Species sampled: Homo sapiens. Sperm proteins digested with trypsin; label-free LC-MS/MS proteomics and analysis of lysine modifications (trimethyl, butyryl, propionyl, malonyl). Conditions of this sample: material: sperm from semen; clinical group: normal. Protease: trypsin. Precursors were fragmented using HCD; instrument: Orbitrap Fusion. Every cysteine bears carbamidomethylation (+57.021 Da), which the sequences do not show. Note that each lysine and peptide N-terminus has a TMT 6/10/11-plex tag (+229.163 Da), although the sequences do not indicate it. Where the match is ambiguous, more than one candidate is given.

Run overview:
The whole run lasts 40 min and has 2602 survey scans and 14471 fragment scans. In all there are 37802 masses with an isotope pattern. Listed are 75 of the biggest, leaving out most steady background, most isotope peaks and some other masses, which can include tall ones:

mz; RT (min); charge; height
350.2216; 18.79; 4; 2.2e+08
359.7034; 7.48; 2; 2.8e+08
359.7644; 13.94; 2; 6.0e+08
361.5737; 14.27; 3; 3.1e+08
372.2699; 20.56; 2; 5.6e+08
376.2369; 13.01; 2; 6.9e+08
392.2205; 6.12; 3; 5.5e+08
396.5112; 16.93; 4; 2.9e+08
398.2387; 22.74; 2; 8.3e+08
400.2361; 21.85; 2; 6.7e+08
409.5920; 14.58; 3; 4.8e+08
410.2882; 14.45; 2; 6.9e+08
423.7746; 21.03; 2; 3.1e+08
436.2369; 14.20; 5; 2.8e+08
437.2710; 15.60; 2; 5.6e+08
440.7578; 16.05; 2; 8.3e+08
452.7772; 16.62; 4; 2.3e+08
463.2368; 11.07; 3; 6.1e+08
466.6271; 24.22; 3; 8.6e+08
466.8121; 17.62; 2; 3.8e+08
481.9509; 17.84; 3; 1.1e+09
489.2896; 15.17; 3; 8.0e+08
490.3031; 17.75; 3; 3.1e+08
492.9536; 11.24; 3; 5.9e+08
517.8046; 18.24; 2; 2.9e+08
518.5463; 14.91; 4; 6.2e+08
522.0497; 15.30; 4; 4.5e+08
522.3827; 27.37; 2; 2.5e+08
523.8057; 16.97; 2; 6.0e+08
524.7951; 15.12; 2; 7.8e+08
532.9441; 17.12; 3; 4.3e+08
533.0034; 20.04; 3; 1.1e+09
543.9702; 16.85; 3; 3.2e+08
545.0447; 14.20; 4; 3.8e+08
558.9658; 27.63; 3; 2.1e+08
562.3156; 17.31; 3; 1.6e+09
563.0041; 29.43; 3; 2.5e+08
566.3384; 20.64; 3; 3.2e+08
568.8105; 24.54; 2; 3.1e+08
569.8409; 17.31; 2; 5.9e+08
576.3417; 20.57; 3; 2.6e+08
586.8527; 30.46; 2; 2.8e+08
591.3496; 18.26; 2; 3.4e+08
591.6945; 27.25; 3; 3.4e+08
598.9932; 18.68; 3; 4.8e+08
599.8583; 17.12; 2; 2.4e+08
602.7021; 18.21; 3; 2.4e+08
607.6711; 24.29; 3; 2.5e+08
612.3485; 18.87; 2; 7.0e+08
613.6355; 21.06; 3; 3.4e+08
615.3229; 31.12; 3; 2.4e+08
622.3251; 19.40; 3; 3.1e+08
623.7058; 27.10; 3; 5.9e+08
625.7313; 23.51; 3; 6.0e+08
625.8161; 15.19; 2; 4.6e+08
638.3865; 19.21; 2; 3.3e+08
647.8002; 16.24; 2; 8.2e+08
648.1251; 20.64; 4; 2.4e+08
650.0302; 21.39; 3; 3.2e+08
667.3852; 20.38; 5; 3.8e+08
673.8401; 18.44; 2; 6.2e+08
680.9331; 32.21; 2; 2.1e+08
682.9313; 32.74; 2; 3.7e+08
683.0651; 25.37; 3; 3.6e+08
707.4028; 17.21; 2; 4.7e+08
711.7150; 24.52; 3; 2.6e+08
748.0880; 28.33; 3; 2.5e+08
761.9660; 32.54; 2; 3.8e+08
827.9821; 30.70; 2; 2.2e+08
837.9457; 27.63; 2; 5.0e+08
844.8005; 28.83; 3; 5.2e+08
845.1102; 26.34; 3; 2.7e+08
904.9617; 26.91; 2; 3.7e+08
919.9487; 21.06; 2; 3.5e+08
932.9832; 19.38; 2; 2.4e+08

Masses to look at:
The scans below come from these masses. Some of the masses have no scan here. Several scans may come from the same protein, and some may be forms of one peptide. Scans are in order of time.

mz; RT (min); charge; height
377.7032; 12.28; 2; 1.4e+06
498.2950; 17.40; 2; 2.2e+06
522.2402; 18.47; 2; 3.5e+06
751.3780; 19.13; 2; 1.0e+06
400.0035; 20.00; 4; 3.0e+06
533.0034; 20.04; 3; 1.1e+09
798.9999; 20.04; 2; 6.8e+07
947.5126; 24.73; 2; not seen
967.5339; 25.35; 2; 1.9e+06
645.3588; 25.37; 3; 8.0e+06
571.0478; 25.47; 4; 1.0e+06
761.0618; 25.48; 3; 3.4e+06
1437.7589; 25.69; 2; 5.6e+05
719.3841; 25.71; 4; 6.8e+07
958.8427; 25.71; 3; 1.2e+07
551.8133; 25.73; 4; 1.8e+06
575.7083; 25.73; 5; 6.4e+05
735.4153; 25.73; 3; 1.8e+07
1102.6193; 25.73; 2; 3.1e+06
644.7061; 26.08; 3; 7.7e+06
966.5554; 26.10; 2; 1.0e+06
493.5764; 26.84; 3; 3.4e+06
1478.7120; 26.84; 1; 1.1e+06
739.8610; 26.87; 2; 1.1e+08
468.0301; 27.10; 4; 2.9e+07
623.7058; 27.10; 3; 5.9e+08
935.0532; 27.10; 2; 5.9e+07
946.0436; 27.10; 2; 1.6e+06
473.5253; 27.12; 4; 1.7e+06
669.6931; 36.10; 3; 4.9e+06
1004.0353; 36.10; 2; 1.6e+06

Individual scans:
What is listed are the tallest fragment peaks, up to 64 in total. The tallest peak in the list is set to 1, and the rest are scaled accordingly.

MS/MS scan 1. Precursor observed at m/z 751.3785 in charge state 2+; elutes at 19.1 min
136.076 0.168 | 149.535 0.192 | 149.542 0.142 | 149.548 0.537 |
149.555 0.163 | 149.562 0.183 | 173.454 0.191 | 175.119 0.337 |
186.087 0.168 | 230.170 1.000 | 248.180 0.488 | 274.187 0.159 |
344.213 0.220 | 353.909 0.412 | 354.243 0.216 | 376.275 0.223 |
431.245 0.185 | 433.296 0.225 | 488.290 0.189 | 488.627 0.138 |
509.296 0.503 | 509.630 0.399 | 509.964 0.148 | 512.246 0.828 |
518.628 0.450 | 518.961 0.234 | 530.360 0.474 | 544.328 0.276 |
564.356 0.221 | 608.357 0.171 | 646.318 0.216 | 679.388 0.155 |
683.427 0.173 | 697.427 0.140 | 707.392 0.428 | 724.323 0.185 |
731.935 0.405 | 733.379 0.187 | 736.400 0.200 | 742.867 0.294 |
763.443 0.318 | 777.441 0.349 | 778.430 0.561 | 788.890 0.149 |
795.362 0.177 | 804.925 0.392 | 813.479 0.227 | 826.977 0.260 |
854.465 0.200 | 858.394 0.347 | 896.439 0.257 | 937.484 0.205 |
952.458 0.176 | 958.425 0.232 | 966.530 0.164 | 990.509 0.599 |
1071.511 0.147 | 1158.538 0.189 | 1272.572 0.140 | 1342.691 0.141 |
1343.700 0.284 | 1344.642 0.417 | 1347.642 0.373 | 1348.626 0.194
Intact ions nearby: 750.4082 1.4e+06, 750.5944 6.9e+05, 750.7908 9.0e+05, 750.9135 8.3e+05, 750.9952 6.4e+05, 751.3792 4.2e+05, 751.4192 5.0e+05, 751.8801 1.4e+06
Likeliest peptide: NSLYAPDYSSR
Probability correct: 99%
Fragment annotation: 175.119 = y_1, 512.246 = y_4, 724.323 = y_6, 795.362 = y_7, 958.425 = y_8, 1071.511 = y_9, 1158.538 = y_10, 344.213 = b_1, 431.245 = b_2, 544.328 = b_3, 707.392 = b_4, 778.430 = b_5, 990.509 = b_7, 742.867 = p-NH3 2+, 136.076 = imm. Y, 230.170 = tag ion

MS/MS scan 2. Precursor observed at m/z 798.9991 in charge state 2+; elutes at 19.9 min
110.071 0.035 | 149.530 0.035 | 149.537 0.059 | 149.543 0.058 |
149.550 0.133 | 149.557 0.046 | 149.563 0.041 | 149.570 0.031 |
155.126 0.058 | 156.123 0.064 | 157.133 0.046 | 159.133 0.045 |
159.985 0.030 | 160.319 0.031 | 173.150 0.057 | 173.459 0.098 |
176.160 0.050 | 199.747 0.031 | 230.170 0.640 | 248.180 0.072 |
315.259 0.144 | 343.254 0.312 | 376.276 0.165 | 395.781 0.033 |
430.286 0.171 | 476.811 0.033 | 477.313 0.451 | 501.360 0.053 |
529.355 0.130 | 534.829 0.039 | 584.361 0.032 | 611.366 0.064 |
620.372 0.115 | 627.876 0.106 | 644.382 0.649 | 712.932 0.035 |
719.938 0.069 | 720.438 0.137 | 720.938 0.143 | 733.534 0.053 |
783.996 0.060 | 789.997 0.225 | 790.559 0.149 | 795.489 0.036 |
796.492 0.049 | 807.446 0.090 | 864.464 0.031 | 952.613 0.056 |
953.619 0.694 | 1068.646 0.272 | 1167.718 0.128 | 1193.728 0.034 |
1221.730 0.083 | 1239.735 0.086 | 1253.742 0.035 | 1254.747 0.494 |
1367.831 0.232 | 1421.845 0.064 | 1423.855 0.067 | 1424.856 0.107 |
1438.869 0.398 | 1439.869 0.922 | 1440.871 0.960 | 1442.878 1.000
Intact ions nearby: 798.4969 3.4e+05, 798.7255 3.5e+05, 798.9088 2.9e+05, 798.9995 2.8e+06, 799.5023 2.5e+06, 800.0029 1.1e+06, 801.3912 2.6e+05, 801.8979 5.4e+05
Likeliest peptide: LSVDYGKK
Probability correct: 99%
Fragment annotation: 376.276 = y_1, 733.534 = y_2, 790.559 = y_3, 953.619 = y_4, 477.313 = y_4 2+, 1068.646 = y_5, 534.829 = y_5 2+, 1167.718 = y_6, 584.361 = y_6 2+, 1254.747 = y_7, 627.876 = y_7 2+, 343.254 = b_1, 430.286 = b_2, 529.355 = b_3, 644.382 = b_4, 807.446 = b_5, 864.464 = b_6, 1221.730 = b_7, 611.366 = b_7 2+, 315.259 = a_1, 501.360 = a_3, 1193.728 = a_7, 789.997 = p-H2O 2+, 230.170 = tag ion

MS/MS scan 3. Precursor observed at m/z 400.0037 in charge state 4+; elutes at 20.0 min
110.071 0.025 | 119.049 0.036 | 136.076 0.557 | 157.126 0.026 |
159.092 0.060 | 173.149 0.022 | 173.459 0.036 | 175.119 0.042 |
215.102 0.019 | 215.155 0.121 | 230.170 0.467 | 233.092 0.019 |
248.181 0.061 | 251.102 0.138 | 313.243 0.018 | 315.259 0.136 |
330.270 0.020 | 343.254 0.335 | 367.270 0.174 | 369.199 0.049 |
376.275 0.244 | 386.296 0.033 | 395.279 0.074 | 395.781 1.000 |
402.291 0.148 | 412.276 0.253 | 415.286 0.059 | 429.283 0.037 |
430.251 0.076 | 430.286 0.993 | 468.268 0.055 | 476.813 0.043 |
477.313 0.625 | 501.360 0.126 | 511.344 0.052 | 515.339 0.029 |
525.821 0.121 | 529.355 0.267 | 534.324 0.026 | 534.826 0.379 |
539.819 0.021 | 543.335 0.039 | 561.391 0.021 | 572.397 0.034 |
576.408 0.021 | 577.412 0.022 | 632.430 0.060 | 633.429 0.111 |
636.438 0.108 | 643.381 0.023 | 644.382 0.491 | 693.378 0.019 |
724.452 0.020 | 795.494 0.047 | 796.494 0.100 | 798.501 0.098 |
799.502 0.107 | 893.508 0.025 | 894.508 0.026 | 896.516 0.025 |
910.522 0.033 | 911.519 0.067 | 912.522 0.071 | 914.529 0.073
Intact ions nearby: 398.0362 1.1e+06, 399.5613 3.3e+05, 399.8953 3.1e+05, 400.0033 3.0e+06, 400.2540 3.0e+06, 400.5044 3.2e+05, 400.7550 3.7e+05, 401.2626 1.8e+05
Same neutral mass as scan 2, at another charge and at about the same time. The peaks in common include scan 2's b_1, b_2, b_3, b_4, y_1, y_4 2+ and y_5 2+.
Likeliest peptide: LSVDYGKK
Probability correct: 99%
Fragment annotation: 376.275 = y_1, 367.270 = y_2 2+, 395.781 = y_3 2+, 477.313 = y_4 2+, 534.826 = y_5 2+, 343.254 = b_1, 430.286 = b_2, 529.355 = b_3, 644.382 = b_4, 525.821 = y_5-H2O 2+, 412.276 = b_2-H2O, 511.344 = b_3-H2O, 315.259 = a_1, 402.291 = a_2, 501.360 = a_3, 215.102 = int VD, 415.286 = int GK, 693.378 = int DYGK, 136.076 = imm. Y, 230.170 = tag ion

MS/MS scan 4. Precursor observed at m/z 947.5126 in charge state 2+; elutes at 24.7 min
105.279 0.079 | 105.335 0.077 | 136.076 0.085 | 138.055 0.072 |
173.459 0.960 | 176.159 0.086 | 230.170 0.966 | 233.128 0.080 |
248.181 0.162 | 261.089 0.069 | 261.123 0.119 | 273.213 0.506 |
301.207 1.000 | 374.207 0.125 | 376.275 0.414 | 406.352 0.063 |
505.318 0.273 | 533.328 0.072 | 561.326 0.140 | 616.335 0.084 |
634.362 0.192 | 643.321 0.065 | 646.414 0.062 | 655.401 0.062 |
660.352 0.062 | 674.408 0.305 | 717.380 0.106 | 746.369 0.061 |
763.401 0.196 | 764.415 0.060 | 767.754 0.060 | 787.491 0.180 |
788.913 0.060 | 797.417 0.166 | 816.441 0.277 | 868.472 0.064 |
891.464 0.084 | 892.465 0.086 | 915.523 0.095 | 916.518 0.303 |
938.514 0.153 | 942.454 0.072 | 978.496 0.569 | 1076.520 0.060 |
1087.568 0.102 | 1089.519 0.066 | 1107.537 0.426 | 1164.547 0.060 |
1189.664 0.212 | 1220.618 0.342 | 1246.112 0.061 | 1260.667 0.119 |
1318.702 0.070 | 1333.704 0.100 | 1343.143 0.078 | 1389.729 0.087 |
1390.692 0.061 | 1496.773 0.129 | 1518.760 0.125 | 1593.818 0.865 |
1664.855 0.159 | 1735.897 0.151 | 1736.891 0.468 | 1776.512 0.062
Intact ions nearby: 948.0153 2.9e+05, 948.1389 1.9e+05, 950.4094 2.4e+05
Likeliest peptide: APYLLESQEEEK
Probability correct: 99%
Fragment annotation: 376.275 = y_1, 505.318 = y_2, 634.362 = y_3, 763.401 = y_4, 891.464 = y_5, 978.496 = y_6, 1107.537 = y_7, 1220.618 = y_8, 1333.704 = y_9, 1496.773 = y_10, 1593.818 = y_11, 797.417 = y_11 2+, 301.207 = b_1, 561.326 = b_3, 674.408 = b_4, 787.491 = b_5, 1260.667 = b_9, 1518.760 = b_11, 746.369 = y_4-NH3, 1089.519 = y_7-H2O, 273.213 = a_1, 533.328 = a_3, 646.414 = a_4, 938.514 = p-H2O 2+, 233.128 = int PY-CO, 261.123 = int PY, 374.207 = int PYL, 616.335 = int PYLLE, 136.076 = imm. Y, 230.170 = tag ion, 892.465 = y_5 isotope

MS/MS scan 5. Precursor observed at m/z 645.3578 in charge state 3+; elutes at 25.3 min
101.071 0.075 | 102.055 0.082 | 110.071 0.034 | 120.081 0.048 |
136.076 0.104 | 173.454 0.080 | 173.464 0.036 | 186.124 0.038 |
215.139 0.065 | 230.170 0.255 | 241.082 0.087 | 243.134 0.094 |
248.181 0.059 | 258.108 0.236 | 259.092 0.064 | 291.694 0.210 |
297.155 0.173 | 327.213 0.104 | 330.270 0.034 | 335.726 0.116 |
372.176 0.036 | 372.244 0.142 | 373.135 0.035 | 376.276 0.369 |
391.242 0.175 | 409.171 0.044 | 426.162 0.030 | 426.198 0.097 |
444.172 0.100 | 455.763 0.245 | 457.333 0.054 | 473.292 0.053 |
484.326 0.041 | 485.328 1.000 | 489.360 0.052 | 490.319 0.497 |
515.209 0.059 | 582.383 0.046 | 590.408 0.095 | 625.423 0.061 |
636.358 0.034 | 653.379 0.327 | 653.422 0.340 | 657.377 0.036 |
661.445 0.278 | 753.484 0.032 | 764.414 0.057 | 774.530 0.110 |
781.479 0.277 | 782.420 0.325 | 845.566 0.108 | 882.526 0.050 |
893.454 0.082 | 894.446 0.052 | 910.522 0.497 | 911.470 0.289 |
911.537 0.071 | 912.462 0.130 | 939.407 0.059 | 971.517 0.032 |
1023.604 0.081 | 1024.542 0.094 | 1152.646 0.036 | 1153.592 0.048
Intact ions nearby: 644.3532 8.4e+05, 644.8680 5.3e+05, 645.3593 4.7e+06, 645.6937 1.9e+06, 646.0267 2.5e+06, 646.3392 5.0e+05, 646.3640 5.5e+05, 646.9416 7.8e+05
Likeliest peptide: AALPAQELEEYNK
Probability correct: 99%
Fragment annotation: 376.276 = y_1, 490.319 = y_2, 653.379 = y_3, 782.420 = y_4, 911.470 = y_5, 1024.542 = y_6, 1153.592 = y_7, 372.244 = b_2, 485.328 = b_3, 582.383 = b_4, 653.422 = b_5, 781.479 = b_6, 910.522 = b_7, 1023.604 = b_8, 1152.646 = b_9, 473.292 = y_2-NH3, 636.358 = y_3-NH3, 764.414 = y_4-H2O, 893.454 = y_5-H2O, 894.446 = y_5-NH3, 457.333 = a_3, 625.423 = a_5, 753.484 = a_6, 882.526 = a_7, 215.139 = int EL-CO, 241.082 = int EE-H2O, 243.134 = int EL, 258.108 = int QE, 259.092 = int EE, 297.155 = int PAQ, 372.176 = int ELE, 426.198 = int PAQE, 101.071 = imm. Q, 102.055 = imm. E, 136.076 = imm. Y, 230.170 = tag ion

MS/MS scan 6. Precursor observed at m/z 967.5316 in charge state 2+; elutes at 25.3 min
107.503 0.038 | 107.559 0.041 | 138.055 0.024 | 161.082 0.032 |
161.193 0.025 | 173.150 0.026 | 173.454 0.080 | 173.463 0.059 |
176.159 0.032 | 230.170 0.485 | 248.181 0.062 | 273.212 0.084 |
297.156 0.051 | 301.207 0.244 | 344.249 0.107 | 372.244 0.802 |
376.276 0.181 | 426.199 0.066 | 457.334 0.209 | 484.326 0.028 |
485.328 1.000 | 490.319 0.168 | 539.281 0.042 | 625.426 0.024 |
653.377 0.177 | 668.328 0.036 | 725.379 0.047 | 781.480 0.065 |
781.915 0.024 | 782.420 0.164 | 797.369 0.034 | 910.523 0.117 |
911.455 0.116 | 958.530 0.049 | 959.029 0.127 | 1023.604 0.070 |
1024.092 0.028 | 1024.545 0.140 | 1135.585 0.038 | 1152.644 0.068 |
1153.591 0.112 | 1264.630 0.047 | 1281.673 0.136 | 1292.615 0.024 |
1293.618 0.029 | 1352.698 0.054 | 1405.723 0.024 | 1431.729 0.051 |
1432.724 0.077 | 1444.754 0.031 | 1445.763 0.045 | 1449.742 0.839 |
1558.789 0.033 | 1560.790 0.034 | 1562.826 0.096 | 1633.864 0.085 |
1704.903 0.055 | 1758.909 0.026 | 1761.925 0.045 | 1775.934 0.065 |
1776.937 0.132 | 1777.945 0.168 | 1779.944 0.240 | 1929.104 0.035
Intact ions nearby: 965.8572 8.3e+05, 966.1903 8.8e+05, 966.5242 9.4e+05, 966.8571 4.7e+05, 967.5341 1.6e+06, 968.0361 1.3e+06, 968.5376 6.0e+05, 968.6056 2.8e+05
The same neutral mass as scan 5, at another charge and at about the same time. Recurring here: scan 5's b_9, y_1, y_2, y_3, y_4, y_5, y_6 and y_7.
Likeliest peptide: AALPAQELEEYNK
Probability correct: 99%
Fragment annotation: 376.276 = y_1, 490.319 = y_2, 653.377 = y_3, 782.420 = y_4, 911.455 = y_5, 1024.545 = y_6, 1153.591 = y_7, 1352.698 = y_9, 1449.742 = y_10, 725.379 = y_10 2+, 1562.826 = y_11, 781.915 = y_11 2+, 1633.864 = y_12, 301.207 = b_1, 372.244 = b_2, 485.328 = b_3, 781.480 = b_6, 910.523 = b_7, 1023.604 = b_8, 1152.644 = b_9, 1281.673 = b_10, 1444.754 = b_11, 1558.789 = b_12, 1135.585 = y_7-H2O, 1264.630 = y_8-NH3, 668.328 = y_9-NH3 2+, 1431.729 = y_10-H2O, 1432.724 = y_10-NH3, 273.212 = a_1, 344.249 = a_2, 457.334 = a_3, 958.530 = p-H2O 2+, 959.029 = p-NH3 2+, 297.156 = int PAQ, 426.199 = int PAQE, 539.281 = int PAQEL, 230.170 = tag ion, 1445.763 = b_11 isotope

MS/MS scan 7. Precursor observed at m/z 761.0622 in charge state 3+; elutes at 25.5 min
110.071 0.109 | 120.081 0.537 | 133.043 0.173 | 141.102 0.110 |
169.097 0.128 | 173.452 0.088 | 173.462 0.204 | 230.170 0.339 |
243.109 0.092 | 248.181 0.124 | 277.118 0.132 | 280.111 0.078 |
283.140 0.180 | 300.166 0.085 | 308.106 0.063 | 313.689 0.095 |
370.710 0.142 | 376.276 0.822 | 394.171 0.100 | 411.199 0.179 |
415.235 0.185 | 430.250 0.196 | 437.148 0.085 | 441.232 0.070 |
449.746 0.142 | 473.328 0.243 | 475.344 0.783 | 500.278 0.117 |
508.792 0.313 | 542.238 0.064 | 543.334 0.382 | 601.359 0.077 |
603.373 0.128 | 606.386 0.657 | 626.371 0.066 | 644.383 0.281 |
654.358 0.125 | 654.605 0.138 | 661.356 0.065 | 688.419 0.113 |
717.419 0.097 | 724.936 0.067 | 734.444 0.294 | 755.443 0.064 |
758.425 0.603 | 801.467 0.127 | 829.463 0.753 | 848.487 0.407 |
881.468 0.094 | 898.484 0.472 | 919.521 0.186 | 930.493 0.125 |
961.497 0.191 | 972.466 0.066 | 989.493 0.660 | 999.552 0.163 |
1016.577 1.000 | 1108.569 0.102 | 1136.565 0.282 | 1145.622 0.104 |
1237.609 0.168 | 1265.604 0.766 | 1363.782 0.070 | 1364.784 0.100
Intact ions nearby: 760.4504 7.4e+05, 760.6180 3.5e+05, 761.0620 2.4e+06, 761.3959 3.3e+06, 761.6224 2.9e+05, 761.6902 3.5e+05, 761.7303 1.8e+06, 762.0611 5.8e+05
Likeliest peptide: AEITNACFEPANQMVK
Probability correct: 99%
Fragment annotation: 376.276 = y_1, 475.344 = y_2, 606.386 = y_3, 734.444 = y_4, 848.487 = y_5, 919.521 = y_6, 1016.577 = y_7, 508.792 = y_7 2+, 1145.622 = y_8, 430.250 = b_2, 543.334 = b_3, 644.383 = b_4, 758.425 = b_5, 829.463 = b_6, 989.493 = b_7, 1136.565 = b_8, 1265.604 = b_9, 717.419 = y_4-NH3, 999.552 = y_7-NH3, 500.278 = y_7-NH3 2+, 626.371 = b_4-H2O, 972.466 = b_7-NH3, 801.467 = a_6, 961.497 = a_7, 1108.569 = a_8, 1237.609 = a_9, 141.102 = int PA-CO, 169.097 = int PA, 243.109 = int NQ, 277.118 = int FE, 280.111 = int CF-CO, 283.140 = int PAN, 308.106 = int CF, 411.199 = int PANQ, 437.148 = int CFE, 542.238 = int PANQM, 120.081 = imm. F, 133.043 = imm. C(cam), 230.170 = tag ion

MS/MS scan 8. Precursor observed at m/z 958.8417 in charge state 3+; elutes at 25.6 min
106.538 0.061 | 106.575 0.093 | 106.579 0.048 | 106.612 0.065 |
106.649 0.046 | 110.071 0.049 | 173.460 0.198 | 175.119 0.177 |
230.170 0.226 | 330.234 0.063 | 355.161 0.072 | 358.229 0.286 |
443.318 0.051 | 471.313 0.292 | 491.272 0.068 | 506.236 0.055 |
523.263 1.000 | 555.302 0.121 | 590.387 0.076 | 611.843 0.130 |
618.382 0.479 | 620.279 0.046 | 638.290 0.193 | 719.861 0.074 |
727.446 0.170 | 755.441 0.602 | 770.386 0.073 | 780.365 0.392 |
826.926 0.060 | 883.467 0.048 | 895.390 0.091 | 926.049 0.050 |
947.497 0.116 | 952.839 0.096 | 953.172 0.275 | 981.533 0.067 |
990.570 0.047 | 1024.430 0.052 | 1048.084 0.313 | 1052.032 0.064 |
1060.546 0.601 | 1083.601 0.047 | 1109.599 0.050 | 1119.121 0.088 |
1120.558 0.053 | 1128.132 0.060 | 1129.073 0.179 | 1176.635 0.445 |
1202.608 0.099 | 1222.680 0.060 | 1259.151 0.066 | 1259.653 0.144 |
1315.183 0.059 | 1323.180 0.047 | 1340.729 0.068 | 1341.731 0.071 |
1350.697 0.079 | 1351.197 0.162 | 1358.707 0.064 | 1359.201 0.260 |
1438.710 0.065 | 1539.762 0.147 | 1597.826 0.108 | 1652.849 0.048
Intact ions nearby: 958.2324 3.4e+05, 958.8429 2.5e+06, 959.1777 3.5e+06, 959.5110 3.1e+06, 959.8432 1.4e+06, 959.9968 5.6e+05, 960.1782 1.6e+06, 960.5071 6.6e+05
Likeliest peptide: QLFHPEQLITGKEDAAN[Deamidated]NYAR
Probability correct: 99%
Fragment annotation: 175.119 = y_1, 523.263 = y_4, 638.290 = y_5, 780.365 = y_7, 895.390 = y_8, 1024.430 = y_9, 1438.710 = y_11, 719.861 = y_11 2+, 1539.762 = y_12, 770.386 = y_12 2+, 1652.849 = y_13, 826.926 = y_13 2+, 883.467 = y_14 2+, 947.497 = y_15 2+, 1060.546 = y_17 2+, 1129.073 = y_18 2+, 1202.608 = y_19 2+, 1259.151 = y_20 2+, 358.229 = b_1, 471.313 = b_2, 618.382 = b_3, 755.441 = b_4, 981.533 = b_6, 491.272 = b_6 2+, 1109.599 = b_7, 555.302 = b_7 2+, 1222.680 = b_8, 611.843 = b_8 2+, 926.049 = b_12 2+, 990.570 = b_13 2+, 1048.084 = b_14 2+, 1083.601 = b_15 2+, 1119.121 = b_16 2+, 1176.635 = b_17 2+, 1315.183 = b_19 2+, 1350.697 = b_20 2+, 506.236 = y_4-NH3, 1052.032 = y_17-NH3 2+, 1120.558 = y_18-NH3 2+, 330.234 = a_1, 443.318 = a_2, 590.387 = a_3, 727.446 = a_4, 952.839 = p-H2O 3+, 953.172 = p-NH3 3+, 355.161 = int PEQ, 110.071 = imm. H, 230.170 = tag ion, 1259.653 = y_20 2+ isotope, 1351.197 = b_20 2+ isotope

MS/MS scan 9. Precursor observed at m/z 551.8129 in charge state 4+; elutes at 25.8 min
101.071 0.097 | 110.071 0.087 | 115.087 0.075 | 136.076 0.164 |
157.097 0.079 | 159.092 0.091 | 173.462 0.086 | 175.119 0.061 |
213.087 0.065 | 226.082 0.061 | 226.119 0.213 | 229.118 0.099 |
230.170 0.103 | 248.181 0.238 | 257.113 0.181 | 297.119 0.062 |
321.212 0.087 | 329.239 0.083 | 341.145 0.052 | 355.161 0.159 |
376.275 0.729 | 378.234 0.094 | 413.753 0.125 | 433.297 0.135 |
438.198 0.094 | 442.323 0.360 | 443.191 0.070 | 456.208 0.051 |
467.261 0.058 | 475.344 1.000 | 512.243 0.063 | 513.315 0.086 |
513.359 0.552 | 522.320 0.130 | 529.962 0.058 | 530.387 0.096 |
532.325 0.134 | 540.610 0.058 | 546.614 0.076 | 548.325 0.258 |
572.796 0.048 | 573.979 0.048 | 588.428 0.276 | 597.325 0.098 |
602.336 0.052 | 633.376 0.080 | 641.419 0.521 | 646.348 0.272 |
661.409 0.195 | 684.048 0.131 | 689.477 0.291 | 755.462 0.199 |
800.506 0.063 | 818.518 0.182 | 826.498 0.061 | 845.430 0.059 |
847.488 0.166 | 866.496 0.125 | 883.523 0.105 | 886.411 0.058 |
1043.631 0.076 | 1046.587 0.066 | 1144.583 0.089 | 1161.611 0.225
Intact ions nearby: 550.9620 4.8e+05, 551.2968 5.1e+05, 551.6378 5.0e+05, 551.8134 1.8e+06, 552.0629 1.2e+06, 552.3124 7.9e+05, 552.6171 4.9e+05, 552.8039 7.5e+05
Likeliest peptide: VLAQNAGYDPQETLVK
Probability correct: 99%
Fragment annotation: 376.275 = y_1, 475.344 = y_2, 588.428 = y_3, 689.477 = y_4, 818.518 = y_5, 1043.631 = y_7, 522.320 = y_7 2+, 329.239 = b_1, 442.323 = b_2, 513.359 = b_3, 641.419 = b_4, 755.462 = b_5, 826.498 = b_6, 883.523 = b_7, 1046.587 = b_8, 1161.611 = b_9, 800.506 = y_5-H2O, 513.315 = y_7-H2O 2+, 866.496 = b_7-NH3, 1144.583 = b_9-NH3, 213.087 = int DP, 226.119 = int PQ, 341.145 = int DPQ, 355.161 = int PQE, 456.208 = int PQET, 101.071 = imm. Q, 136.076 = imm. Y, 230.170 = tag ion

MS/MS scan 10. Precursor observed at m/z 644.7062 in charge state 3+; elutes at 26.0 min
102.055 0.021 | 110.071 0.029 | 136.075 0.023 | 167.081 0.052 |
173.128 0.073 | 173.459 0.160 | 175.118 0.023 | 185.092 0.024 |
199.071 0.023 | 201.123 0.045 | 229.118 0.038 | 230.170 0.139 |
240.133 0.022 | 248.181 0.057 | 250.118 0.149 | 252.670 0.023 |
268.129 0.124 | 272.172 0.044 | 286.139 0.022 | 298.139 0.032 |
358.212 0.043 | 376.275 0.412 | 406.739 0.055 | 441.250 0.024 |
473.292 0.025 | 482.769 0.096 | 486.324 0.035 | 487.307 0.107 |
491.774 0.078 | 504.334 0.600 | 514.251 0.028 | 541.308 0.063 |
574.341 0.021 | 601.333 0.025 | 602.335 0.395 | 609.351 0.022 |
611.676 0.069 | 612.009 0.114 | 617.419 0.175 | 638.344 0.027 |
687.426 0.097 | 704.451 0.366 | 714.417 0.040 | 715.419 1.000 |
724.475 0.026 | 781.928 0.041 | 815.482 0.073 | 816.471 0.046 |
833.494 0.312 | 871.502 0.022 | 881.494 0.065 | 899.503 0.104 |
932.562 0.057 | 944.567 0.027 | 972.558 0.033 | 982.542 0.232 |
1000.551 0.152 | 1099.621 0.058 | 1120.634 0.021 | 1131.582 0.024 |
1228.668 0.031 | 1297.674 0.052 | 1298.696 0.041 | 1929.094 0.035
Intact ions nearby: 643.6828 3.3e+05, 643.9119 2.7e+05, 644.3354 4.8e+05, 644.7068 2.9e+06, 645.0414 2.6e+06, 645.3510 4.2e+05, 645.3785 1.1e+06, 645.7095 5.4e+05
Likeliest peptide: SVGELPSTVESLQK
Probability correct: 99%
Fragment annotation: 376.275 = y_1, 504.334 = y_2, 252.670 = y_2 2+, 617.419 = y_3, 704.451 = y_4, 833.494 = y_5, 932.562 = y_6, 1120.634 = y_8, 609.351 = y_9 2+, 473.292 = b_3, 602.335 = b_4, 715.419 = b_5, 899.503 = b_7, 1000.551 = b_8, 1099.621 = b_9, 1228.668 = b_10, 486.324 = y_2-H2O, 487.307 = y_2-NH3, 687.426 = y_4-NH3, 815.482 = y_5-H2O, 816.471 = y_5-NH3, 881.494 = b_7-H2O, 982.542 = b_8-H2O, 1297.674 = b_11-H2O, 574.341 = a_4, 972.558 = a_8, 167.081 = int PS-H2O, 173.128 = int TV-CO, 185.092 = int PS, 201.123 = int TV, 229.118 = int VE, 268.129 = int VGE-H2O, 286.139 = int VGE, 514.251 = int PSTVE, 102.055 = imm. E, 230.170 = tag ion

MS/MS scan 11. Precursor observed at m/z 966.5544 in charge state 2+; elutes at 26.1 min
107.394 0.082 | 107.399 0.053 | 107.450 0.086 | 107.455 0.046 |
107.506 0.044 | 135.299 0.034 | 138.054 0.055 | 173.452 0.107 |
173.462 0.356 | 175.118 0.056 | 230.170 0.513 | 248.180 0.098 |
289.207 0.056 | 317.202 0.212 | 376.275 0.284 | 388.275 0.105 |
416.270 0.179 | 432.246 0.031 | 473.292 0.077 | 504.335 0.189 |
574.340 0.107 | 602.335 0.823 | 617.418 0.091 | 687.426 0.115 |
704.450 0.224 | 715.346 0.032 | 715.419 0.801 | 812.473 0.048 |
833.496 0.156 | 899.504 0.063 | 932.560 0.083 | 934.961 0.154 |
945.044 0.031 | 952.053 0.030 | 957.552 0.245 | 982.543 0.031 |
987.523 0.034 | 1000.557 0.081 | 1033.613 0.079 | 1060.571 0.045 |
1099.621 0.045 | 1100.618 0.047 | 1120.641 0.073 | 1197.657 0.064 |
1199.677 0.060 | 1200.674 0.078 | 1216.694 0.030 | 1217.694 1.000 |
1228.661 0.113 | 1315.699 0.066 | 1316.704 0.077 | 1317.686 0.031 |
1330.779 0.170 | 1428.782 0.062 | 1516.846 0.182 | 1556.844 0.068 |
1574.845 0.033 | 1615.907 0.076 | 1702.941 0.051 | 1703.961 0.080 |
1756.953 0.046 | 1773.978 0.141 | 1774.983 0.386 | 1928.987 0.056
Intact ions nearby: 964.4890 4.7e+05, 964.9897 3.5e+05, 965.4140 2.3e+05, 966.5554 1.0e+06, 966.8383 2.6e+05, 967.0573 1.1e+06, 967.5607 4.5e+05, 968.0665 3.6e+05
The same neutral mass as scan 10, at another charge and at about the same time. Recurring here: that scan's b_10, y_1, y_2, y_3, y_4, y_5, y_6 and y_8.
Likeliest peptide: SVGELPSTVESLQK
Probability correct: 99%
Fragment annotation: 376.275 = y_1, 504.335 = y_2, 617.418 = y_3, 704.450 = y_4, 833.496 = y_5, 932.560 = y_6, 1033.613 = y_7, 1120.641 = y_8, 1217.694 = y_9, 1330.779 = y_10, 1516.846 = y_12, 1615.907 = y_13, 317.202 = b_1, 416.270 = b_2, 473.292 = b_3, 602.335 = b_4, 715.419 = b_5, 812.473 = b_6, 899.504 = b_7, 1000.557 = b_8, 1099.621 = b_9, 1228.661 = b_10, 1315.699 = b_11, 1428.782 = b_12, 1556.844 = b_13, 687.426 = y_4-NH3, 1199.677 = y_9-H2O, 1200.674 = y_9-NH3, 982.543 = b_8-H2O, 289.207 = a_1, 388.275 = a_2, 574.340 = a_4, 957.552 = p-H2O 2+, 230.170 = tag ion, 1100.618 = b_9 isotope, 1316.704 = b_11 isotope

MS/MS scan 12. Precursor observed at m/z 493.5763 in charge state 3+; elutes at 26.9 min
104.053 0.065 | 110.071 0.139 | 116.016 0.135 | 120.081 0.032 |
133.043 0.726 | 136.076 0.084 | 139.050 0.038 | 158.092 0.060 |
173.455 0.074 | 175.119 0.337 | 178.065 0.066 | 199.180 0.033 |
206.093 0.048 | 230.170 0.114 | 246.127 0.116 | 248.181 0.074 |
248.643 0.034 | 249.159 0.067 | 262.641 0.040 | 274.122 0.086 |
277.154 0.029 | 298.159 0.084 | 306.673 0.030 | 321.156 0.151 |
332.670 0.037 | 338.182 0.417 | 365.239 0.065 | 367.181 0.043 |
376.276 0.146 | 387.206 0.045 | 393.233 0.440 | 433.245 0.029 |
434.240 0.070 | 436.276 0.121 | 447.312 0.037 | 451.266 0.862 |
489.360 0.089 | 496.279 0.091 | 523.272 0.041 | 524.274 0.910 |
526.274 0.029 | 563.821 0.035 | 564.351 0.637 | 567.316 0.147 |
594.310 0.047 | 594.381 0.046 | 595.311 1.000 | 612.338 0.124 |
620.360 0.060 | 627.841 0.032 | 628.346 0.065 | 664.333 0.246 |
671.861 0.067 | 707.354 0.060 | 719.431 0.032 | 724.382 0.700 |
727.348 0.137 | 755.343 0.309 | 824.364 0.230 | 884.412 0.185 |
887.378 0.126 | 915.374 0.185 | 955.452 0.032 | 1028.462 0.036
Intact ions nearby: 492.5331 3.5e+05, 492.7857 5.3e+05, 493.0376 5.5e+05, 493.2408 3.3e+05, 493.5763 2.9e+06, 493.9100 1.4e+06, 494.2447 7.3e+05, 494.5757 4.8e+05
Likeliest peptide: YMACCLLYR
Probability correct: 99%
Fragment annotation: 175.119 = y_1, 338.182 = y_2, 451.266 = y_3, 564.351 = y_4, 724.382 = y_5, 884.412 = y_6, 955.452 = y_7, 393.233 = b_1, 524.274 = b_2, 595.311 = b_3, 755.343 = b_4, 915.374 = b_5, 1028.462 = b_6, 158.092 = y_1-NH3, 321.156 = y_2-NH3, 434.240 = y_3-NH3, 707.354 = y_5-NH3, 365.239 = a_1, 496.279 = a_2, 567.316 = a_3, 727.348 = a_4, 887.378 = a_5, 246.127 = int CL-CO, 249.159 = int LY-CO, 274.122 = int CL, 277.154 = int LY, 387.206 = int CLL, 104.053 = imm. M, 133.043 = imm. C(cam), 136.076 = imm. Y, 230.170 = tag ion

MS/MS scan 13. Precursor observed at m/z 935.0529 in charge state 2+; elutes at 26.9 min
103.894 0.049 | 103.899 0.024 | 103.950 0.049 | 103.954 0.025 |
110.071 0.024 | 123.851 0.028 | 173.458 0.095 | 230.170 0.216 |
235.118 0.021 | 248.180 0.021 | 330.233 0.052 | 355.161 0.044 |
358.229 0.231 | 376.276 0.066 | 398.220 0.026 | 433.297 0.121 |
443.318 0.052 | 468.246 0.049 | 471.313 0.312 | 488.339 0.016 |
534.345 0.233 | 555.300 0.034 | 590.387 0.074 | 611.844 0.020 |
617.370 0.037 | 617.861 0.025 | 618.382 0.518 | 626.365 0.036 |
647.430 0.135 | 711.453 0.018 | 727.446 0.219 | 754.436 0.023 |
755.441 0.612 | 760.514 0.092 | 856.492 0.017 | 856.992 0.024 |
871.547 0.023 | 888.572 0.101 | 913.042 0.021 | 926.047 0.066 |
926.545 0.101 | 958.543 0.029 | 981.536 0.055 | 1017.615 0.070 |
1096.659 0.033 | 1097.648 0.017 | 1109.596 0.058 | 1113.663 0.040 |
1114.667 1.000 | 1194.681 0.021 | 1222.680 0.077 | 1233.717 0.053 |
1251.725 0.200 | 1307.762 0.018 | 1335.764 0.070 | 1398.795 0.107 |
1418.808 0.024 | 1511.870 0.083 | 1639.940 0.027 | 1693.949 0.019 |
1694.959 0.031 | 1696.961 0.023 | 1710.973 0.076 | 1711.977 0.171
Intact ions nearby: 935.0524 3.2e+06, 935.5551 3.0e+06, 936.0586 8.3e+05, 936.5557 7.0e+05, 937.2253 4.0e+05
Compared with scan 8, this peptide measures about 1005.41 Da lighter. Recurring here: that scan's b_2, b_3, b_4, b_6, b_7, b_7 2+, b_8 and b_8 2+. Shifted by that mass, divided by the ion's charge: scan 8's y_11 to 433.297 (y_2 here), y_12 to 534.345 (y_3 here), y_13 to 647.430 (y_4 here), y_18 2+ to 626.365 (y_9 2+ here).
Likeliest peptide: QLFHPEQLITGK
Probability correct: 85%
Lower-ranked matches: QIFHPEQLITGK, probability 15%
Fragment annotation under the best match: 376.276 = y_1, 433.297 = y_2, 534.345 = y_3, 647.430 = y_4, 760.514 = y_5, 888.572 = y_6, 1017.615 = y_7, 1114.667 = y_8, 1251.725 = y_9, 626.365 = y_9 2+, 1398.795 = y_10, 1511.870 = y_11, 358.229 = b_1, 471.313 = b_2, 618.382 = b_3, 755.441 = b_4, 981.536 = b_6, 1109.596 = b_7, 555.300 = b_7 2+, 1222.680 = b_8, 611.844 = b_8 2+, 1335.764 = b_9, 871.547 = y_6-NH3, 1096.659 = y_8-H2O, 1097.648 = y_8-NH3, 1233.717 = y_9-H2O, 1418.808 = b_10-H2O, 330.233 = a_1, 443.318 = a_2, 590.387 = a_3, 727.446 = a_4, 1194.681 = a_8, 1307.762 = a_9, 926.047 = p-H2O 2+, 926.545 = p-NH3 2+, 235.118 = int HP, 355.161 = int PEQ, 398.220 = int LFH, 468.246 = int PEQL, 110.071 = imm. H, 230.170 = tag ion

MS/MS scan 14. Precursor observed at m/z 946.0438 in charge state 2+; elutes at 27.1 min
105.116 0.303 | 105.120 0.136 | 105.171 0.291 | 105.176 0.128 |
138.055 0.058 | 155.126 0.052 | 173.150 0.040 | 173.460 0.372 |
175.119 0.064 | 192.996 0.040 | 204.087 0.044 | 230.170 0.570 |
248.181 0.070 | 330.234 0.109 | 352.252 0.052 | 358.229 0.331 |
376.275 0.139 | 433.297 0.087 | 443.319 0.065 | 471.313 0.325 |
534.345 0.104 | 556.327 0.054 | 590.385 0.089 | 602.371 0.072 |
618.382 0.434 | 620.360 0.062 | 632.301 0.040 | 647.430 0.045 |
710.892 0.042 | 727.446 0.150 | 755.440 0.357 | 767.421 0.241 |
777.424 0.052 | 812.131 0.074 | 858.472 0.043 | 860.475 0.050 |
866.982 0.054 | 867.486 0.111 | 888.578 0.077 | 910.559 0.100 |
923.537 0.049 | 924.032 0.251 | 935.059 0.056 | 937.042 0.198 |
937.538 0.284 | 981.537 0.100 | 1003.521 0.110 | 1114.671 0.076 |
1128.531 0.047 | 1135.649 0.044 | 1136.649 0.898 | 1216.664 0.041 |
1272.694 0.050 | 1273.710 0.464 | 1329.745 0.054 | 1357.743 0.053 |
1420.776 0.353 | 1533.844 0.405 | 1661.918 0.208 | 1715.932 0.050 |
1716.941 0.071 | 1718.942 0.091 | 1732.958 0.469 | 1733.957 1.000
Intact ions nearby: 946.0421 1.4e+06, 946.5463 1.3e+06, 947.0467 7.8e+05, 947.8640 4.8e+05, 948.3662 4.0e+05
Against scan 13, the neutral mass is about 21.98 Da heavier. The peaks in common include that scan's b_2, b_3, b_4, y_1, y_2, y_3, y_4 and y_6. Moved by the same mass: that scan's b_6 to 1003.521, b_9 to 1357.743, y_8 to 1136.649, y_9 to 1273.710, y_10 to 1420.776.
Likeliest peptide: QLFHPEQLITGK, carrying a sodium ion in place of a proton (+21.982 Da) at an undetermined site
Probability correct: 85%
Lower-ranked matches: another sequence or form, probability 15%
Fragment annotation: 376.275 = y_1, 433.297 = y_2, 534.345 = y_3, 647.430 = y_4, 888.578 = y_6, 1136.649 = y_8, 1273.710 = y_9, 1420.776 = y_10, 710.892 = y_10 2+, 358.229 = b_1, 471.313 = b_2, 618.382 = b_3, 755.440 = b_4, 1003.521 = b_6, 1357.743 = b_9, 330.234 = a_1, 443.319 = a_2, 590.385 = a_3, 727.446 = a_4, 1329.745 = a_9, 937.042 = p-H2O 2+, 937.538 = p-NH3 2+, 230.170 = tag ion

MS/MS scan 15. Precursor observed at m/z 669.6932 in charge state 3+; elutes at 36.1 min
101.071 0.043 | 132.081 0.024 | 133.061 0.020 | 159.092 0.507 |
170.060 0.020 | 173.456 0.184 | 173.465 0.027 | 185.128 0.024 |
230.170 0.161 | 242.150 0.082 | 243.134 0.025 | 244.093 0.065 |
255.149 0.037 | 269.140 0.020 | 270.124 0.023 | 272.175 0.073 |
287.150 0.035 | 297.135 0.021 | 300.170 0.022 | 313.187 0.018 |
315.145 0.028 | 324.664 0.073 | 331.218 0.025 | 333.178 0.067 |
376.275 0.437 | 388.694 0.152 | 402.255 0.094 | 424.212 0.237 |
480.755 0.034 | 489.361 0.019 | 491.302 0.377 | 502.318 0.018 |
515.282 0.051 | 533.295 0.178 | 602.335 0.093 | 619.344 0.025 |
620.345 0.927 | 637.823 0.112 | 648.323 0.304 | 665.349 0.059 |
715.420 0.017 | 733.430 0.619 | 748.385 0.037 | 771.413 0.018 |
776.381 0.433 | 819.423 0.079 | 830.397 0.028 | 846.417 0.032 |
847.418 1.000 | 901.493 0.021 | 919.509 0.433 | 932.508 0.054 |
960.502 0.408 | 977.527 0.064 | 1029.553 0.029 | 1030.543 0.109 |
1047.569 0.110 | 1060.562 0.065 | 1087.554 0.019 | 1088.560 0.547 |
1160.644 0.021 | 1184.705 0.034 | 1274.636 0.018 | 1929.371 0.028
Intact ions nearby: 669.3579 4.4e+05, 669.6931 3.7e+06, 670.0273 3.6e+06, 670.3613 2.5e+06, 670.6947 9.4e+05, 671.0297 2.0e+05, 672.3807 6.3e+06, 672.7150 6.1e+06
Likeliest peptide: TAMDQALQWLEDK
Probability correct: 99%
Fragment annotation: 376.275 = y_1, 491.302 = y_2, 620.345 = y_3, 733.430 = y_4, 919.509 = y_5, 1047.569 = y_6, 1160.644 = y_7, 331.218 = b_1, 402.255 = b_2, 533.295 = b_3, 648.323 = b_4, 776.381 = b_5, 847.418 = b_6, 960.502 = b_7, 1088.560 = b_8, 1274.636 = b_9, 602.335 = y_3-H2O, 715.420 = y_4-H2O, 901.493 = y_5-H2O, 1029.553 = y_6-H2O, 1030.543 = y_6-NH3, 515.282 = b_3-H2O, 830.397 = b_6-NH3, 748.385 = a_5, 819.423 = a_6, 932.508 = a_7, 1060.562 = a_8, 185.128 = int AL, 242.150 = int LQ, 243.134 = int LE, 244.093 = int DQ, 272.175 = int WL-CO, 287.150 = int QW-CO, 300.170 = int WL, 313.187 = int QAL, 315.145 = int QW, 101.071 = imm. Q, 159.092 = imm. W, 230.170 = tag ion

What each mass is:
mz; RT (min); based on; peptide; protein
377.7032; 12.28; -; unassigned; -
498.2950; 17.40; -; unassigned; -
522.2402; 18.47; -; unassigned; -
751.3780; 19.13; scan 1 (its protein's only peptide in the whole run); NSLYAPDYSSR; CIBAR1 (rests on one peptide)
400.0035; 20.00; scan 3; LSVDYGKK; TUBA1A (or a close relative)
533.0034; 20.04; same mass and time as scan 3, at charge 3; LSVDYGKK; TUBA1A (or a close relative)
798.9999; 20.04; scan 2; LSVDYGKK; TUBA1A (or a close relative)
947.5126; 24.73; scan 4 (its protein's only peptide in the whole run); APYLLESQEEEK; FAM228B (rests on one peptide)
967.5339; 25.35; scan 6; AALPAQELEEYNK; ACE
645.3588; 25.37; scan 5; AALPAQELEEYNK; ACE
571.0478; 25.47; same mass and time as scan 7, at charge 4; AEITNACFEPANQMVK; TUBA1A (or a close relative)
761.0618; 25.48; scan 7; AEITNACFEPANQMVK; TUBA1A (or a close relative)
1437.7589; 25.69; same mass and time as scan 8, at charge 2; QLFHPEQLITGKEDAAN[Deamidated]NYAR; TUBA1A (or a close relative)
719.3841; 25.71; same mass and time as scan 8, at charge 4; QLFHPEQLITGKEDAAN[Deamidated]NYAR; TUBA1A (or a close relative)
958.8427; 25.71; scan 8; QLFHPEQLITGKEDAAN[Deamidated]NYAR; TUBA1A (or a close relative)
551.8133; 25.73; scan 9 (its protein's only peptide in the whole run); VLAQNAGYDPQETLVK; CCT6B (rests on one peptide)
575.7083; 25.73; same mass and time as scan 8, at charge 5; QLFHPEQLITGKEDAAN[Deamidated]NYAR; TUBA1A (or a close relative)
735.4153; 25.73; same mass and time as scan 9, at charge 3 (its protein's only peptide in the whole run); VLAQNAGYDPQETLVK; CCT6B (rests on one peptide)
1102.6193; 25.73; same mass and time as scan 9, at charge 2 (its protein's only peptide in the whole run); VLAQNAGYDPQETLVK; CCT6B (rests on one peptide)
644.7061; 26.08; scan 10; SVGELPSTVESLQK; CKAP4
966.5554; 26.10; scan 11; SVGELPSTVESLQK; CKAP4
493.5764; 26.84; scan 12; YMACCLLYR; TUBA1A (or a close relative)
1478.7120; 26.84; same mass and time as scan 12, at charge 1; YMACCLLYR; TUBA1A (or a close relative)
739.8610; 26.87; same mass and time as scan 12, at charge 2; YMACCLLYR; TUBA1A (or a close relative)
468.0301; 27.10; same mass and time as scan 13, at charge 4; QLFHPEQLITGK; TUBA1A (or a close relative)
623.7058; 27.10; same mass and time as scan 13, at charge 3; QLFHPEQLITGK; TUBA1A (or a close relative)
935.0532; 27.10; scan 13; QLFHPEQLITGK; TUBA1A (or a close relative)
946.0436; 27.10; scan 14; QLFHPEQLITGK + a sodium ion in place of a proton (+21.982 Da) (site open); TUBA1A (or a close relative)
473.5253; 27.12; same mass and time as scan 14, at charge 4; QLFHPEQLITGK plus a sodium ion in place of a proton (+21.982 Da), site not determined; TUBA1A (or a close relative)
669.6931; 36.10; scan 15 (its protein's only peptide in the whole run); TAMDQALQWLEDK; GSTT2B (or a close relative) (rests on one peptide)
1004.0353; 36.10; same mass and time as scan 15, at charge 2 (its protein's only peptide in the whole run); TAMDQALQWLEDK; GSTT2B (or a close relative) (rests on one peptide)

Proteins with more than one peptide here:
- Scans 2, 3, 7, 8, 12, 13 and 14: 5 peptides of Tubulin alpha-1A chain (TUBA1A, Q71U36). These scans cover residues 85-105, 157-164, 289-304 and 312-320 of its 451 residues. Each could also come from a close relative.